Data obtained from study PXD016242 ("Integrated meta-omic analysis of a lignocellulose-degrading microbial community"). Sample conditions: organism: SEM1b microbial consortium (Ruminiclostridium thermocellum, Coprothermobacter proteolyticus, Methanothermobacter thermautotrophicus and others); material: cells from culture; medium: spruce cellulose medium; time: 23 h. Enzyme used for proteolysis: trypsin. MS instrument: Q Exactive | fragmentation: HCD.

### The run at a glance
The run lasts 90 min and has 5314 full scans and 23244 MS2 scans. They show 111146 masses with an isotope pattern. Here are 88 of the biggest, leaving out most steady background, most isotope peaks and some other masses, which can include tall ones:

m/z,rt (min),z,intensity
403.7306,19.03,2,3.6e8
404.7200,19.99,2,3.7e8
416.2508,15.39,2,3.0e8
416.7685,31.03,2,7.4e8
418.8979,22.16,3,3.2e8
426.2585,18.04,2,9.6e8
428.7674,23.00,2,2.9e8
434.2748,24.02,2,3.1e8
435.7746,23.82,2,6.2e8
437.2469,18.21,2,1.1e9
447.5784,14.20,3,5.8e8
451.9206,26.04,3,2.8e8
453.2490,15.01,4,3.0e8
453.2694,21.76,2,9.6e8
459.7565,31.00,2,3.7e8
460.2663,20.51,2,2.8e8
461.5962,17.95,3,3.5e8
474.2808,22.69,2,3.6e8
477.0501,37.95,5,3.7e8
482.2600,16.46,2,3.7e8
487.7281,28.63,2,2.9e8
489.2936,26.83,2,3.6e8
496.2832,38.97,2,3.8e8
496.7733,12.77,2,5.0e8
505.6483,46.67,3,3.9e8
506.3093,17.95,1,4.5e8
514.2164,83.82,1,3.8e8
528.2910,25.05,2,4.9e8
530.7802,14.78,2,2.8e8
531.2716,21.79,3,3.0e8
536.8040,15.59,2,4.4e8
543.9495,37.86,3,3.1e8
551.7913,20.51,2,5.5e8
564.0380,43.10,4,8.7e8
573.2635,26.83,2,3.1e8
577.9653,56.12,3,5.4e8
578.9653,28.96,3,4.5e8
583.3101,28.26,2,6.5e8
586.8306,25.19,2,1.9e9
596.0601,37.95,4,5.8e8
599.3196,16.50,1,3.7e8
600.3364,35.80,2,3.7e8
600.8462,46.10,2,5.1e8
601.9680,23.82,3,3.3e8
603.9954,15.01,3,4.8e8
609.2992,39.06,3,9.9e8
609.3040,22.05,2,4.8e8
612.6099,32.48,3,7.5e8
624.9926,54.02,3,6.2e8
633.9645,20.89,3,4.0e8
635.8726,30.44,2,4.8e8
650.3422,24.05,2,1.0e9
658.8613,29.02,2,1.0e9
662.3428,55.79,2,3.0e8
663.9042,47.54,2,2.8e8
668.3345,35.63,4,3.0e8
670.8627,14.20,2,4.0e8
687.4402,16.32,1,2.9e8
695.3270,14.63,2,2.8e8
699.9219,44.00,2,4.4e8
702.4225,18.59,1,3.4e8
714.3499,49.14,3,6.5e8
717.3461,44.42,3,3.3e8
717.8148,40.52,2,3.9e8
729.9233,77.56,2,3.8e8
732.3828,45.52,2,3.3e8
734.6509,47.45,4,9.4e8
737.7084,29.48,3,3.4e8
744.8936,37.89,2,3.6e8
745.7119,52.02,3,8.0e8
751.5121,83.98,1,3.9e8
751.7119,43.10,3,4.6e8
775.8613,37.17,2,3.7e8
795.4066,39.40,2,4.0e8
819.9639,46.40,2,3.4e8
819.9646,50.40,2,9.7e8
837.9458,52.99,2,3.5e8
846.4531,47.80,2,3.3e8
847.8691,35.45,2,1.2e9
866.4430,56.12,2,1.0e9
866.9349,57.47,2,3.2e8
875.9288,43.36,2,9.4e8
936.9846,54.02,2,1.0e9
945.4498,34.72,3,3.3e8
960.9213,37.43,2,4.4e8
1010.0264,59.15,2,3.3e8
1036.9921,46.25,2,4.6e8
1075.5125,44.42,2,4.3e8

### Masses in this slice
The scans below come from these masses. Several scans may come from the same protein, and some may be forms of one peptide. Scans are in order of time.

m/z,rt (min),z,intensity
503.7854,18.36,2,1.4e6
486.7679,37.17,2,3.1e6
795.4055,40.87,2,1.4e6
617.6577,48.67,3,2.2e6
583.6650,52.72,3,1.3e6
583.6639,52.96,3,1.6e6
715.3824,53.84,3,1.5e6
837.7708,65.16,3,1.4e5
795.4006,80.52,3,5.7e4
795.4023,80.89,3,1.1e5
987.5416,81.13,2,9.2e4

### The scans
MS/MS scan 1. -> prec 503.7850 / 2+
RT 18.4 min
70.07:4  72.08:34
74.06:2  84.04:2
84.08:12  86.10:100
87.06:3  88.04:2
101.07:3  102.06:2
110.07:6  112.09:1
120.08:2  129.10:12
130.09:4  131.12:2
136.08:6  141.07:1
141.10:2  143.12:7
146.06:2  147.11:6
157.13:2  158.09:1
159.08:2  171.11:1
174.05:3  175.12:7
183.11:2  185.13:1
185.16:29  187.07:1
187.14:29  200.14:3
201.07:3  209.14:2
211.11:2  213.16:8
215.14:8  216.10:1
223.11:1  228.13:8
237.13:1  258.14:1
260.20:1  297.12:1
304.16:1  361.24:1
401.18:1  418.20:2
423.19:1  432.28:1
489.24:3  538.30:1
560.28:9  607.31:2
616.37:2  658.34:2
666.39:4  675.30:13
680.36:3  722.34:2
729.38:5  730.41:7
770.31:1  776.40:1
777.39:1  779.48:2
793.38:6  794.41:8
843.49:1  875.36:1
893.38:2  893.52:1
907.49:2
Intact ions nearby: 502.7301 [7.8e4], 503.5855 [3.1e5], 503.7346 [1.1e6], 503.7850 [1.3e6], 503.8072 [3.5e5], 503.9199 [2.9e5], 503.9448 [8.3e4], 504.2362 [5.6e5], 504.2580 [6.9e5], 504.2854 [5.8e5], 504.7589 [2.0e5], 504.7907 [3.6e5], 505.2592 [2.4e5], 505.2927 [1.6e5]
Match: VLNTM[Oxidation]ATLK (confidence 99%)
From: Radical SAM domain protein (COPRO5265_0683, B5Y8D4, Coprothermobacter proteolyticus)
Fragment assignments:
72.08 → Imm-V
74.06 → Imm-T
84.08 → Imm-K-NH3
86.10 → Imm-L/I
87.06 → Imm-N
129.10 → y1-H2O
130.09 → y1-NH3
147.11 → y1
185.16 → a2
187.14 → internal TL-CO
200.14 → internal LN-CO
213.16 → b2
215.14 → internal TL
216.10 → internal NT
228.13 → internal LN
260.20 → y2
361.24 → y3
432.28 → y4
616.37 → y6-CH4SO
680.36 → y6
730.41 → y7-CH4SO
776.40 → y7-H2O
777.39 → y7-NH3
794.41 → y7
843.49 → y8-CH4SO
907.49 → y8

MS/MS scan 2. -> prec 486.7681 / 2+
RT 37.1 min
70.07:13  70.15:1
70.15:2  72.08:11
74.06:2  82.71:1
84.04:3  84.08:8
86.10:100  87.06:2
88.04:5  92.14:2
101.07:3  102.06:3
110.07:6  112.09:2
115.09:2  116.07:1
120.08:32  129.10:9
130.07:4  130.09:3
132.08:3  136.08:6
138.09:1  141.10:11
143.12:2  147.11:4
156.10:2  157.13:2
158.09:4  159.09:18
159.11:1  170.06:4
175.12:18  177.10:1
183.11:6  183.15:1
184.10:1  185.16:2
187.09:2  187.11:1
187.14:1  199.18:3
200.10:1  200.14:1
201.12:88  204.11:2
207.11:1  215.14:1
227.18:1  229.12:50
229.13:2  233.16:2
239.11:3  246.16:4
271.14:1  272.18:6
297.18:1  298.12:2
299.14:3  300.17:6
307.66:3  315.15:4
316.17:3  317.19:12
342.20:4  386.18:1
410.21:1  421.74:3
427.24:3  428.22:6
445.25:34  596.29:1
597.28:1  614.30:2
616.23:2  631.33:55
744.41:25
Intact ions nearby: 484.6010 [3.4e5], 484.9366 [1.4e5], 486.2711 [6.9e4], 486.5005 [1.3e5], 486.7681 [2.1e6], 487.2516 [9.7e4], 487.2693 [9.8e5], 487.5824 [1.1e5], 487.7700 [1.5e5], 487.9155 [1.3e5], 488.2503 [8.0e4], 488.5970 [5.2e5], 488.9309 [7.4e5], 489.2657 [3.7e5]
Match: DLLWQAAR (confidence 99%)
From: Aspartyl/glutamyl-tRNA(Asn/Gln) amidotransferase subunit B (gatB, B5Y6U9, Coprothermobacter proteolyticus)
Fragment assignments:
84.04 → Imm-Q-NH3
86.10 → Imm-L/I
88.04 → a1
101.07 → Imm-Q
112.09 → Imm-R-NH3
158.09 → y1-NH3
159.09 → Imm-W
175.12 → y1
199.18 → internal LL-CO
200.10 → internal QA
201.12 → a2
227.18 → internal LL
229.12 → b2
229.13 → y2-NH3
246.16 → y2
271.14 → internal QAA
300.17 → y3-NH3
307.66 → y5-NH3^2
315.15 → internal WQ
316.17 → y5^2
317.19 → y3
342.20 → b3
386.18 → internal WQA
427.24 → y4-H2O
428.22 → y4-NH3
445.25 → y4
614.30 → y5-NH3
631.33 → y5
744.41 → y6

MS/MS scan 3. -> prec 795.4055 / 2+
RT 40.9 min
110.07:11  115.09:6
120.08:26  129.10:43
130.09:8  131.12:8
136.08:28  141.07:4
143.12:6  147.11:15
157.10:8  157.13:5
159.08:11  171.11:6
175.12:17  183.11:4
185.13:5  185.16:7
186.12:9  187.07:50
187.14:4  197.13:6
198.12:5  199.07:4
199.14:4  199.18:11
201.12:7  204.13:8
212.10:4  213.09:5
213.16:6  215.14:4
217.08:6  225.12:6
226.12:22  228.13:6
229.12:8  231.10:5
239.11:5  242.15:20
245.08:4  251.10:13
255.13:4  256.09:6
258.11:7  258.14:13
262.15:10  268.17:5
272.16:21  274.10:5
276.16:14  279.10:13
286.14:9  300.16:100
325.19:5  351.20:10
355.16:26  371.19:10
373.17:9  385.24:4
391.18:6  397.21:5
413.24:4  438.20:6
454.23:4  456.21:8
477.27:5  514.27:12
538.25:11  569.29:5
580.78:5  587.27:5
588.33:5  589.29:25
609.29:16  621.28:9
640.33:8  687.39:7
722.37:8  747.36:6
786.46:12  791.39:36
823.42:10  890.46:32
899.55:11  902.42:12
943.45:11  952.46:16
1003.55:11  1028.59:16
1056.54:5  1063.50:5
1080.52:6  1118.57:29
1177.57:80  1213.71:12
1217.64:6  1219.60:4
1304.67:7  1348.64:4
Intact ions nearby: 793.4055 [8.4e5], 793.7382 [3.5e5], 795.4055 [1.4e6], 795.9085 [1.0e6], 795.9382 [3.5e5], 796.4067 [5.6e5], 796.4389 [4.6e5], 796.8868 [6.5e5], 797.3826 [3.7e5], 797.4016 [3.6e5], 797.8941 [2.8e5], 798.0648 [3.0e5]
Match: GEIIPQETLAFDEK (confidence 99%)
From: Aspartyl/glutamyl-tRNA(Asn/Gln) amidotransferase subunit B (gatB, B5Y6U9, Coprothermobacter proteolyticus)
Fragment assignments:
120.08 → Imm-F
129.10 → y1-H2O
130.09 → y1-NH3
147.11 → y1
159.08 → a2
187.07 → b2
258.14 → y2-H2O
272.16 → a3
276.16 → y2
300.16 → b3
355.16 → internal PQE
373.17 → y3-H2O
385.24 → a4
391.18 → y3
413.24 → b4
456.21 → internal PQET
538.25 → y4
569.29 → internal PQETL
580.78 → y10-NH3^2
589.29 → y10^2
609.29 → y5
640.33 → internal PQETLA
722.37 → y6
823.42 → y7
952.46 → y8
1063.50 → y9-NH3
1080.52 → y9
1177.57 → y10

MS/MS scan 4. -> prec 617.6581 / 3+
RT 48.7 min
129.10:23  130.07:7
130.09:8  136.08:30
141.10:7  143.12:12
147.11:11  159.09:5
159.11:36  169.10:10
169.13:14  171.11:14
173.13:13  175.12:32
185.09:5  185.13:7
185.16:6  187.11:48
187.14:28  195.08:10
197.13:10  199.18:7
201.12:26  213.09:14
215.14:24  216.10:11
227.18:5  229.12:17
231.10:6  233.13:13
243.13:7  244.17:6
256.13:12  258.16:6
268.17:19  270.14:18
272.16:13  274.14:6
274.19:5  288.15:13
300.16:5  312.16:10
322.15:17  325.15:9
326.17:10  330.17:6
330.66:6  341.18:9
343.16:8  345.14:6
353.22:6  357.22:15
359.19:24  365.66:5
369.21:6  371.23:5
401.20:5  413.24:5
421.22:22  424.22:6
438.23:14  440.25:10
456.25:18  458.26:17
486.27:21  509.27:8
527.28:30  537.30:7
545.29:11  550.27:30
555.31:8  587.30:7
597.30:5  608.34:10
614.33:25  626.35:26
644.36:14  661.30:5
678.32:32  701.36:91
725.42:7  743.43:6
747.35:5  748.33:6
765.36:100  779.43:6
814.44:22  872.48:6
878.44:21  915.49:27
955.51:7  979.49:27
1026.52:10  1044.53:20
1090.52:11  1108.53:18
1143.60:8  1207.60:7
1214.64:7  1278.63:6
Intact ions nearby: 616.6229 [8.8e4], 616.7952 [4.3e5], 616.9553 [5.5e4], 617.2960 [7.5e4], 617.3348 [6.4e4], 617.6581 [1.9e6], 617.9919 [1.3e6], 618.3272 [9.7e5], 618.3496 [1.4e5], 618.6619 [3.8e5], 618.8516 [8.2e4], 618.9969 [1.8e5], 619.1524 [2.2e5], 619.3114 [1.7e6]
Match: VSVSSLAVETLSQEVM[Oxidation]R (confidence 99%)
From: Radical SAM domain protein (COPRO5265_0683, B5Y8D4, Coprothermobacter proteolyticus)
Fragment assignments:
159.11 → a2
169.10 → b2-H2O
175.12 → y1
187.11 → b2
256.13 → internal SVS-H2O
258.16 → y2-CH4SO
268.17 → b3-H2O
270.14 → internal SSL-H2O
272.16 → internal SLA
274.14 → internal SVS
288.15 → internal SSL
300.16 → internal AVE
312.16 → internal VET-H2O
322.15 → y2
330.17 → internal VET
330.66 → y5-H2O^2
345.14 → internal SQE
357.22 → y3-CH4SO
359.19 → internal SSLA
371.23 → internal SLAV
401.20 → internal AVET
413.24 → internal LAVE
421.22 → y3
486.27 → y4-CH4SO
550.27 → y4
555.31 → b6-H2O
614.33 → y5-CH4SO
626.35 → b7-H2O
644.36 → b7
661.30 → y5-NH3
678.32 → y5
701.36 → y6-CH4SO
725.42 → b8-H2O
743.43 → b8
747.35 → y6-H2O
748.33 → y6-NH3
765.36 → y6
814.44 → y7-CH4SO
872.48 → b9
878.44 → y7
915.49 → y8-CH4SO
955.51 → b10-H2O
979.49 → y8
1044.53 → y9-CH4SO
1090.52 → y9-H2O
1108.53 → y9
1143.60 → y10-CH4SO
1207.60 → y10
1214.64 → y11-CH4SO
1278.63 → y11

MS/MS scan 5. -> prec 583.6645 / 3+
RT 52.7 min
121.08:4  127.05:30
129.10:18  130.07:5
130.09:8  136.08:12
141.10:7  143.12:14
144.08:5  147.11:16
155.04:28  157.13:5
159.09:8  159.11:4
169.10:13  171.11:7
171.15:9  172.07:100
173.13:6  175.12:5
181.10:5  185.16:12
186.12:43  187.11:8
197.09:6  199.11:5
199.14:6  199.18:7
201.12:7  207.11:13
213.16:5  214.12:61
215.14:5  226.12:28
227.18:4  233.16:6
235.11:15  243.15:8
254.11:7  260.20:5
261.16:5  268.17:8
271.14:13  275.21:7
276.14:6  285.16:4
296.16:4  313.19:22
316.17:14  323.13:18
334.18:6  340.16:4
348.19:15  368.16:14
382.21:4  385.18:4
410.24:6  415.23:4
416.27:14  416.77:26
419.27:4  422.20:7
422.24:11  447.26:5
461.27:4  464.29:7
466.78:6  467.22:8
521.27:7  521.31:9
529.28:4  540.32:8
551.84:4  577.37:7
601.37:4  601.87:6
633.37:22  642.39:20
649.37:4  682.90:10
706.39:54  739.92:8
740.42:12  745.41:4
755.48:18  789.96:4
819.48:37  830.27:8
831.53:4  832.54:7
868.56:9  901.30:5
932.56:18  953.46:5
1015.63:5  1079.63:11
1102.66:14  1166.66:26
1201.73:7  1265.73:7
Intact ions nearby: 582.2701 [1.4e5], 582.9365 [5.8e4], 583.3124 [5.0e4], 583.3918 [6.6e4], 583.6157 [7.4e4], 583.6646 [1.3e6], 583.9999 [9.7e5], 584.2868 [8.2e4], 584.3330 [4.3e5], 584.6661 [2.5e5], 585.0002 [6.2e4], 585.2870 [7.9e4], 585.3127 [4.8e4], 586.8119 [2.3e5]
Match: GNVNVVSFLLGQVM[Oxidation]KK (confidence 99%)
From: Aspartyl/glutamyl-tRNA(Asn/Gln) amidotransferase subunit B (gatB, B5Y6U9, Coprothermobacter proteolyticus)
Fragment assignments:
129.10 → y1-H2O
130.09 → y1-NH3
144.08 → a2
147.11 → y1
155.04 → b2-NH3
172.07 → b2
243.15 → a3
254.11 → b3-NH3
261.16 → y4^2
271.14 → b3
275.21 → y2
285.16 → internal GQV
313.19 → internal VNV
316.17 → internal VSF-H2O
334.18 → internal VSF
348.19 → internal SFL
368.16 → b4-NH3
385.18 → b4
410.24 → y7^2
422.24 → y3
447.26 → internal VSFL
461.27 → internal SFLL
466.78 → y8^2
467.22 → b5-NH3
521.31 → y4
540.32 → y9^2
601.37 → y11-CH4SO^2
601.87 → y11-CH4SO^2 isotope
633.37 → y11^2
642.39 → y6-CH4SO
649.37 → y5
682.90 → y12^2
706.39 → y6
739.92 → y13^2
740.42 → y13^2 isotope
755.48 → y7-CH4SO
819.48 → y7
868.56 → y8-CH4SO
932.56 → y8
1015.63 → y9-CH4SO
1079.63 → y9
1102.66 → y10-CH4SO
1166.66 → y10
1201.73 → y11-CH4SO
1265.73 → y11

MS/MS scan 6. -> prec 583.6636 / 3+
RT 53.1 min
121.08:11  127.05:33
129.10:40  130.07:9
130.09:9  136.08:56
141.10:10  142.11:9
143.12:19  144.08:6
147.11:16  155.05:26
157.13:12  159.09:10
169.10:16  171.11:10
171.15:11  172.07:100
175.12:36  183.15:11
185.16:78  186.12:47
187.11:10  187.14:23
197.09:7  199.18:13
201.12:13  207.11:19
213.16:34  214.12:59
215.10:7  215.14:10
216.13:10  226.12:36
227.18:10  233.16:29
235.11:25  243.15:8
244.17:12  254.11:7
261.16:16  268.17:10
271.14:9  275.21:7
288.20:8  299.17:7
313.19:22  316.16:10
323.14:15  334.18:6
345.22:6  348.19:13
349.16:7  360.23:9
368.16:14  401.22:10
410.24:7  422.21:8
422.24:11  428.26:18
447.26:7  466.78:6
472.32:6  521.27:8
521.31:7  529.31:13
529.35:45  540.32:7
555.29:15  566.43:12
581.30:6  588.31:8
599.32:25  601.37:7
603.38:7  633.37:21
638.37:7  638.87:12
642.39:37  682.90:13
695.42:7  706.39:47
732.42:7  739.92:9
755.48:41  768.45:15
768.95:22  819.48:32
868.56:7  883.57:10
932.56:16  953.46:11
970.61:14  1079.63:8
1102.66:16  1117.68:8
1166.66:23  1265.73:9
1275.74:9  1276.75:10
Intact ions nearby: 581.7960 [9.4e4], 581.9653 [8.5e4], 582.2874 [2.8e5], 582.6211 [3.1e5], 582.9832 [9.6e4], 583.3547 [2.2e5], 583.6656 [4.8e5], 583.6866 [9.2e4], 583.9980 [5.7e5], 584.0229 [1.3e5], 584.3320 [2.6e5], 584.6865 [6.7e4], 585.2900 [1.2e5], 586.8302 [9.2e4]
Same precursor as scan 5 and at about the same time. Recurring here: scan 5's y8^2, y9, y9^2, y10, y11, y11^2, y12^2 and y13^2.
Match: GNVNVVSFLLGQVM[Oxidation]KK (confidence 99%)
From: Aspartyl/glutamyl-tRNA(Asn/Gln) amidotransferase subunit B (gatB, B5Y6U9, Coprothermobacter proteolyticus)
Fragment assignments:
129.10 → y1-H2O
130.09 → y1-NH3
144.08 → a2
147.11 → y1
155.05 → b2-NH3
172.07 → b2
243.15 → a3
254.11 → b3-NH3
261.16 → y4^2
271.14 → b3
275.21 → y2
299.17 → internal LGQ
313.19 → internal VNV
316.16 → internal VSF-H2O
334.18 → internal VSF
348.19 → internal SFL
368.16 → b4-NH3
410.24 → y7^2
422.24 → y3
447.26 → internal VSFL
466.78 → y8^2
521.31 → y4
540.32 → y9^2
601.37 → y11-CH4SO^2
633.37 → y11^2
642.39 → y6-CH4SO
682.90 → y12^2
706.39 → y6
739.92 → y13^2
755.48 → y7-CH4SO
819.48 → y7
868.56 → y8-CH4SO
932.56 → y8
1079.63 → y9
1102.66 → y10-CH4SO
1166.66 → y10
1265.73 → y11

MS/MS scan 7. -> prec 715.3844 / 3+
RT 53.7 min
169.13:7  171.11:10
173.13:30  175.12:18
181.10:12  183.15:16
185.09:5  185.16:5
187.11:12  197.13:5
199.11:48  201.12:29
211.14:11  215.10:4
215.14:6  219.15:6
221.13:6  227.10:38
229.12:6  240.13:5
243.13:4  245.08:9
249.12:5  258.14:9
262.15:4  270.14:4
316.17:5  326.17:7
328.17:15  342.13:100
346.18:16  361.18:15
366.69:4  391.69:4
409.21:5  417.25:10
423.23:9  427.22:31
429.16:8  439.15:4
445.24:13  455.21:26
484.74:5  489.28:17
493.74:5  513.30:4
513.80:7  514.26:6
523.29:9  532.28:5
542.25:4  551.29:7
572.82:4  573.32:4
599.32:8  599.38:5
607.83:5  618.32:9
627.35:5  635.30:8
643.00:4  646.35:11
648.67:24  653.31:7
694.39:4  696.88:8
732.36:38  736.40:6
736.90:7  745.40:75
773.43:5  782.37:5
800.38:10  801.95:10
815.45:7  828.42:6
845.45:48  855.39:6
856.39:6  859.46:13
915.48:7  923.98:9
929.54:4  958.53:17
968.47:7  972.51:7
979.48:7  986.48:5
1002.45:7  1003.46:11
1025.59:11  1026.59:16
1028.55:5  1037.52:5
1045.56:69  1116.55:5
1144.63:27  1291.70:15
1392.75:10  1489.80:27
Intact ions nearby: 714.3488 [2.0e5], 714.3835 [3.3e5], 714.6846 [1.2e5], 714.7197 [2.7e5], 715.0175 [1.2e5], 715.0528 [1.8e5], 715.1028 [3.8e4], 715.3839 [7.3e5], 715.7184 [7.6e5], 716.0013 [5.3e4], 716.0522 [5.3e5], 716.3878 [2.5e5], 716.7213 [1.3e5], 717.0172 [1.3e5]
Match: LSPEDLPTFVSILNEKGER (confidence 99%)
From: Radical SAM domain protein (COPRO5265_0683, B5Y8D4, Coprothermobacter proteolyticus)
Fragment assignments:
171.11 → internal PT-CO
173.13 → a2
175.12 → y1
181.10 → y3^2
183.15 → internal LP-CO
185.09 → internal SP
187.11 → internal VS
199.11 → internal PT
201.12 → b2
211.14 → internal LP
221.13 → internal TF-CO
227.10 → internal PE
229.12 → internal DL
240.13 → internal EK-H2O
245.08 → internal ED
249.12 → internal TF
258.14 → internal EK
326.17 → internal DLP
328.17 → internal PTF-H2O
342.13 → internal PED
346.18 → internal PTF
361.18 → y3
366.69 → y6^2
409.21 → b4-H2O
423.23 → y7^2
427.22 → b4
429.16 → internal SPED
445.24 → internal PTFV
455.21 → internal PEDL
489.28 → y4
523.29 → y9^2
532.28 → internal PTFVS
542.25 → b5
572.82 → y10^2
573.32 → y10^2 isotope
618.32 → y5
646.35 → y11^2
648.67 → y17^3
653.31 → internal PEDLPT
696.88 → y12^2
732.36 → y6
736.40 → y13-H2O^2
736.90 → y13-NH3^2
745.40 → y13^2
801.95 → y14^2
828.42 → y7-NH3
845.45 → y7
859.46 → y15^2
915.48 → y16-NH3^2
923.98 → y16^2
958.53 → y8
972.51 → y17^2
1045.56 → y9
1144.63 → y10
1291.70 → y11
1392.75 → y12
1489.80 → y13

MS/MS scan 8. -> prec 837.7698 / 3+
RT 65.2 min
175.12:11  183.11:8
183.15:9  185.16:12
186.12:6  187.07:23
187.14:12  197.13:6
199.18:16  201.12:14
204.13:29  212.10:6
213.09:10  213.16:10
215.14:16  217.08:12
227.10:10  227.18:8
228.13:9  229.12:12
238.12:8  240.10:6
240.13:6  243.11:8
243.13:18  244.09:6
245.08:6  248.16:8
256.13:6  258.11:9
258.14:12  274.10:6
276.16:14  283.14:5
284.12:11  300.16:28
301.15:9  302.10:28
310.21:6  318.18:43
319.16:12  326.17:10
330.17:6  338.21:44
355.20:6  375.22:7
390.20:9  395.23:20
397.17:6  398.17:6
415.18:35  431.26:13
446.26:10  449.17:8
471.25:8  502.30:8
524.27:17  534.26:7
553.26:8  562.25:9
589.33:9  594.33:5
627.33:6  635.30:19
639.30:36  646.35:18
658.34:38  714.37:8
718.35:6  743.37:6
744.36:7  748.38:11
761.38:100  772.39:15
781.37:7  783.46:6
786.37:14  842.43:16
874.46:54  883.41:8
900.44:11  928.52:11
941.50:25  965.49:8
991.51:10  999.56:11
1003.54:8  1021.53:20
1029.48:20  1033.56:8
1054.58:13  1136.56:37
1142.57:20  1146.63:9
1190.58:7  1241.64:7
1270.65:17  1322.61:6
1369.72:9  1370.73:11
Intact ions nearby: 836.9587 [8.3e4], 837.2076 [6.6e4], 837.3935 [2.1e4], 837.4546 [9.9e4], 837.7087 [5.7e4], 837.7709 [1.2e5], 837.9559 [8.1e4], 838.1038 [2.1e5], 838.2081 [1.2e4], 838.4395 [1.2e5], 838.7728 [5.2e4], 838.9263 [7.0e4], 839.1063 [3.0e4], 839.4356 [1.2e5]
Match: KDLDLEQVISEVLEQNPDAVEK (confidence 99%)
From: Aspartyl/glutamyl-tRNA(Asn/Gln) amidotransferase subunit B (gatB, B5Y6U9, Coprothermobacter proteolyticus)
Fragment assignments:
227.10 → b2-NH3
258.14 → y2-H2O
276.16 → y2
375.22 → y3
446.26 → y4
471.25 → b8^2
658.34 → y6
714.37 → b6
772.39 → y7
842.43 → b7
883.41 → y8-NH3
900.44 → y8
941.50 → b8
1029.48 → y9
1054.58 → b9
1142.57 → y10
1241.64 → y11
1270.65 → b11
1369.72 → b12
1370.73 → b12 isotope

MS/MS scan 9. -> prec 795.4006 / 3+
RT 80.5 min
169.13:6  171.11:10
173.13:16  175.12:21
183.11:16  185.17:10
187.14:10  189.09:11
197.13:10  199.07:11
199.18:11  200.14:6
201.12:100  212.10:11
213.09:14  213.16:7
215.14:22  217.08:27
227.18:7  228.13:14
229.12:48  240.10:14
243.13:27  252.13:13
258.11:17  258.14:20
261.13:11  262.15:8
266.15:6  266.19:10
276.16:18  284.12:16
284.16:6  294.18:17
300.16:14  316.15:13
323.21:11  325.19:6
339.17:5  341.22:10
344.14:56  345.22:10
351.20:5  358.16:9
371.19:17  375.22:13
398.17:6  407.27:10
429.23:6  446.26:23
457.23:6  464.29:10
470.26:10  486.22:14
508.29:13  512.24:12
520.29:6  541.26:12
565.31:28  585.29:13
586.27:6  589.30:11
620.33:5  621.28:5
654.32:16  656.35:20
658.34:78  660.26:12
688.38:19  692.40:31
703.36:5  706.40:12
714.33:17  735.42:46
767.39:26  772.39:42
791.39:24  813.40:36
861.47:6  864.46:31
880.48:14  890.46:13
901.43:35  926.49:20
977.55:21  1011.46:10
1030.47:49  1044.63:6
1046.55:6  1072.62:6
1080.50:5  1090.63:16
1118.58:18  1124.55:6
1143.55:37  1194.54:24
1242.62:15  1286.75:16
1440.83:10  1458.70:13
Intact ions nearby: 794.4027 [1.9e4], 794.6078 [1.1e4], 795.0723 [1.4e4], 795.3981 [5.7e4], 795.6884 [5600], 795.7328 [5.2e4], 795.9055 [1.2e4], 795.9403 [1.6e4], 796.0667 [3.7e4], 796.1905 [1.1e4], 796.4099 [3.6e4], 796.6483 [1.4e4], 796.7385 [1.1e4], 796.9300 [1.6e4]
Against scan 8, the neutral mass is about 127.11 Da lighter. Shared peaks include scan 8's y2, y3, y4, y6 and y7.
Match: DLDLEQVISEVLEQ[Deamidated]NPDAVEK (confidence 98%)
From: Aspartyl/glutamyl-tRNA(Asn/Gln) amidotransferase subunit B (gatB, B5Y6U9, Coprothermobacter proteolyticus)
Fragment assignments:
201.12 → a2
229.12 → b2
258.14 → y2-H2O
276.16 → y2
284.12 → internal PDA
300.16 → internal AVE
316.15 → a3
341.22 → internal QVI
344.14 → b3
358.16 → internal DLE
371.19 → internal LEQ
375.22 → y3
398.17 → internal NPDA
429.23 → y4-NH3
446.26 → y4
457.23 → b4
470.26 → internal LEQV
486.22 → internal DLEQ
512.24 → internal PDAVE
586.27 → b5
658.34 → y6
714.33 → b6
772.39 → y7
813.40 → b7
901.43 → y8
926.49 → b8
1030.47 → y9
1124.55 → b10-H2O
1143.55 → y10
1242.62 → y11
1458.70 → y13

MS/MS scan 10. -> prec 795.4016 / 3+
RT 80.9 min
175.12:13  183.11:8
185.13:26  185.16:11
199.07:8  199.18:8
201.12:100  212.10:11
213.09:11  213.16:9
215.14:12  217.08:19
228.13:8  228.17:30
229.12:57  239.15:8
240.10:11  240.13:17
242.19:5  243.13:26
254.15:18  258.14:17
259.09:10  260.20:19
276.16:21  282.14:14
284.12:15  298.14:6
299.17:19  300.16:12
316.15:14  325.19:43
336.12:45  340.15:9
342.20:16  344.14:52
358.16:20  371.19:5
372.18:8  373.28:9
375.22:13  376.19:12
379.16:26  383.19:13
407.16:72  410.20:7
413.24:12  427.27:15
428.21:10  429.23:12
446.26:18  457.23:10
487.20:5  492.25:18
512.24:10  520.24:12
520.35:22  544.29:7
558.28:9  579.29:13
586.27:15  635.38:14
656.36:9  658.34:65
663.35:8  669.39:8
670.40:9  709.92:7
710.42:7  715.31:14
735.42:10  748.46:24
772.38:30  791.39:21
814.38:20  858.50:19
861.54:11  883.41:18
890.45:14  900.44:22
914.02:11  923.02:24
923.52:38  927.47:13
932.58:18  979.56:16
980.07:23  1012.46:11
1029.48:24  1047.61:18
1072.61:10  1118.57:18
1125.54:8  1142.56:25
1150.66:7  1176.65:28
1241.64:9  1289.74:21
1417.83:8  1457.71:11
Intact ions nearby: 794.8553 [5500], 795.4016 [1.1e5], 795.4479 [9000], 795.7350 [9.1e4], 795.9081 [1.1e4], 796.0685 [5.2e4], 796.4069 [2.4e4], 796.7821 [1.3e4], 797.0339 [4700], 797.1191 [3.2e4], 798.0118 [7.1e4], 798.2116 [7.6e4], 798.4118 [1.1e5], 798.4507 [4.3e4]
Same precursor as scan 9 and at about the same time. A modification may sit on another residue here, which would move the fragments between the two sites. Shared peaks include that scan's b3, b4, b5, y2, y3, y4, y6 and y7.
Match: DLDLEQ[Deamidated]VISEVLEQNPDAVEK (confidence 99%)
From: Aspartyl/glutamyl-tRNA(Asn/Gln) amidotransferase subunit B (gatB, B5Y6U9, Coprothermobacter proteolyticus)
Fragment assignments:
201.12 → a2
229.12 → b2
258.14 → y2-H2O
276.16 → y2
282.14 → internal AVE-H2O
284.12 → internal PDA
300.16 → internal AVE
316.15 → a3
340.15 → internal DLE-H2O
342.20 → internal LDL
344.14 → b3
358.16 → internal DLE
371.19 → internal LEQ
372.18 → internal LEQ[Deamidated]
375.22 → y3
383.19 → internal PDAV
429.23 → y4-NH3
446.26 → y4
457.23 → b4
487.20 → internal DLEQ[Deamidated]
512.24 → internal PDAVE
558.28 → a5
586.27 → b5
658.34 → y6
715.31 → b6
772.38 → y7
814.38 → b7
883.41 → y8-NH3
900.44 → y8
927.47 → b8
1012.46 → y9-NH3
1029.48 → y9
1125.54 → b10-H2O
1142.56 → y10
1241.64 → y11
1457.71 → y13

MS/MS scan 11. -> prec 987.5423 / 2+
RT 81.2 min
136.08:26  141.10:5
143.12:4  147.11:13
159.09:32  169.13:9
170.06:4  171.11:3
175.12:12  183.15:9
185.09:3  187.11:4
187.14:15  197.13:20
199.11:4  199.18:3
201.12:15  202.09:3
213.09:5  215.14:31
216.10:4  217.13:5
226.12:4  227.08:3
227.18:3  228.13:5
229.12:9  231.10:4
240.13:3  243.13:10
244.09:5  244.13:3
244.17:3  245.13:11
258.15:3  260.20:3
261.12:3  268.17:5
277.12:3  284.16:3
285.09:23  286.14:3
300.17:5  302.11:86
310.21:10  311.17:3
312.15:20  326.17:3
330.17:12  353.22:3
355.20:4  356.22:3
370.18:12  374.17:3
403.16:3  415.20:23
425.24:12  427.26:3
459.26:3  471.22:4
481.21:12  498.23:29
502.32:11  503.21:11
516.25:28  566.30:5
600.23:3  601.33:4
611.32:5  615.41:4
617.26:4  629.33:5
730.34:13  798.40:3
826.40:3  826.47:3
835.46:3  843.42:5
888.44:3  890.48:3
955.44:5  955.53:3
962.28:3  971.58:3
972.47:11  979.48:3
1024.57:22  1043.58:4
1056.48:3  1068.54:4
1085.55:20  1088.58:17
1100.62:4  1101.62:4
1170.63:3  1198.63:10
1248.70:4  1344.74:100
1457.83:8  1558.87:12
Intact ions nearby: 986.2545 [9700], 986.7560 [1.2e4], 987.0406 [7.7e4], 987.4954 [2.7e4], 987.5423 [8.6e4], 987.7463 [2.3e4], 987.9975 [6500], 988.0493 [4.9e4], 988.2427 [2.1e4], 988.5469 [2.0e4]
Match: WDITLPFEENLLELIK via the M+1 peak (confidence 99%)
From: Radical SAM domain protein (COPRO5265_0683, B5Y8D4, Coprothermobacter proteolyticus)
Fragment assignments:
147.11 → y1
159.09 → Imm-W
260.20 → y2
302.11 → b2
312.15 → internal DIT-H2O
330.17 → internal DIT
356.22 → internal LLE
374.17 → internal PFE
415.20 → b3
459.26 → internal TLPF
498.23 → b4-H2O
502.32 → y4
503.21 → internal PFEE
516.25 → b4
601.33 → a5
611.32 → b5-H2O
615.41 → y5
617.26 → internal PFEEN
629.33 → b5
730.34 → internal PFEENL
971.58 → y8
1100.62 → y9
1101.62 → y9 isotope
1344.74 → y11
1457.83 → y12
1558.87 → y13

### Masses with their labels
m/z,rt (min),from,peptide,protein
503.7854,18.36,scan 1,VLNTM[Oxidation]ATLK,Radical SAM domain protein (B5Y8D4)
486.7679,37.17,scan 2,DLLWQAAR,gatB
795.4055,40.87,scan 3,GEIIPQETLAFDEK,gatB
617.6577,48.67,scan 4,VSVSSLAVETLSQEVM[Oxidation]R,Radical SAM domain protein (B5Y8D4)
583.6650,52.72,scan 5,GNVNVVSFLLGQVM[Oxidation]KK,gatB
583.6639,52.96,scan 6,GNVNVVSFLLGQVM[Oxidation]KK,gatB
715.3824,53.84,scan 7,LSPEDLPTFVSILNEKGER,Radical SAM domain protein (B5Y8D4)
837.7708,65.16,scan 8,KDLDLEQVISEVLEQNPDAVEK,gatB
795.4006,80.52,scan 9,DLDLEQVISEVLEQ[Deamidated]NPDAVEK,gatB
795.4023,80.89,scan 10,DLDLEQ[Deamidated]VISEVLEQNPDAVEK,gatB
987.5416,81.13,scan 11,WDITLPFEENLLELIK via the M+1 peak,Radical SAM domain protein (B5Y8D4)

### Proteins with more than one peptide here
- Scans 1, 4, 7 and 11: 4 peptides of Radical SAM domain protein (COPRO5265_0683, B5Y8D4, Coprothermobacter proteolyticus). These scans cover residues 88-103, 216-224, 258-274 and 416-434 of its 446 residues.
- Scans 2, 3, 5, 6, 8, 9 and 10: 5 peptides of Aspartyl/glutamyl-tRNA(Asn/Gln) amidotransferase subunit B (gatB, B5Y6U9, Coprothermobacter proteolyticus). These scans cover residues 241-254, 387-394, 411-432 and 436-451 of its 474 residues.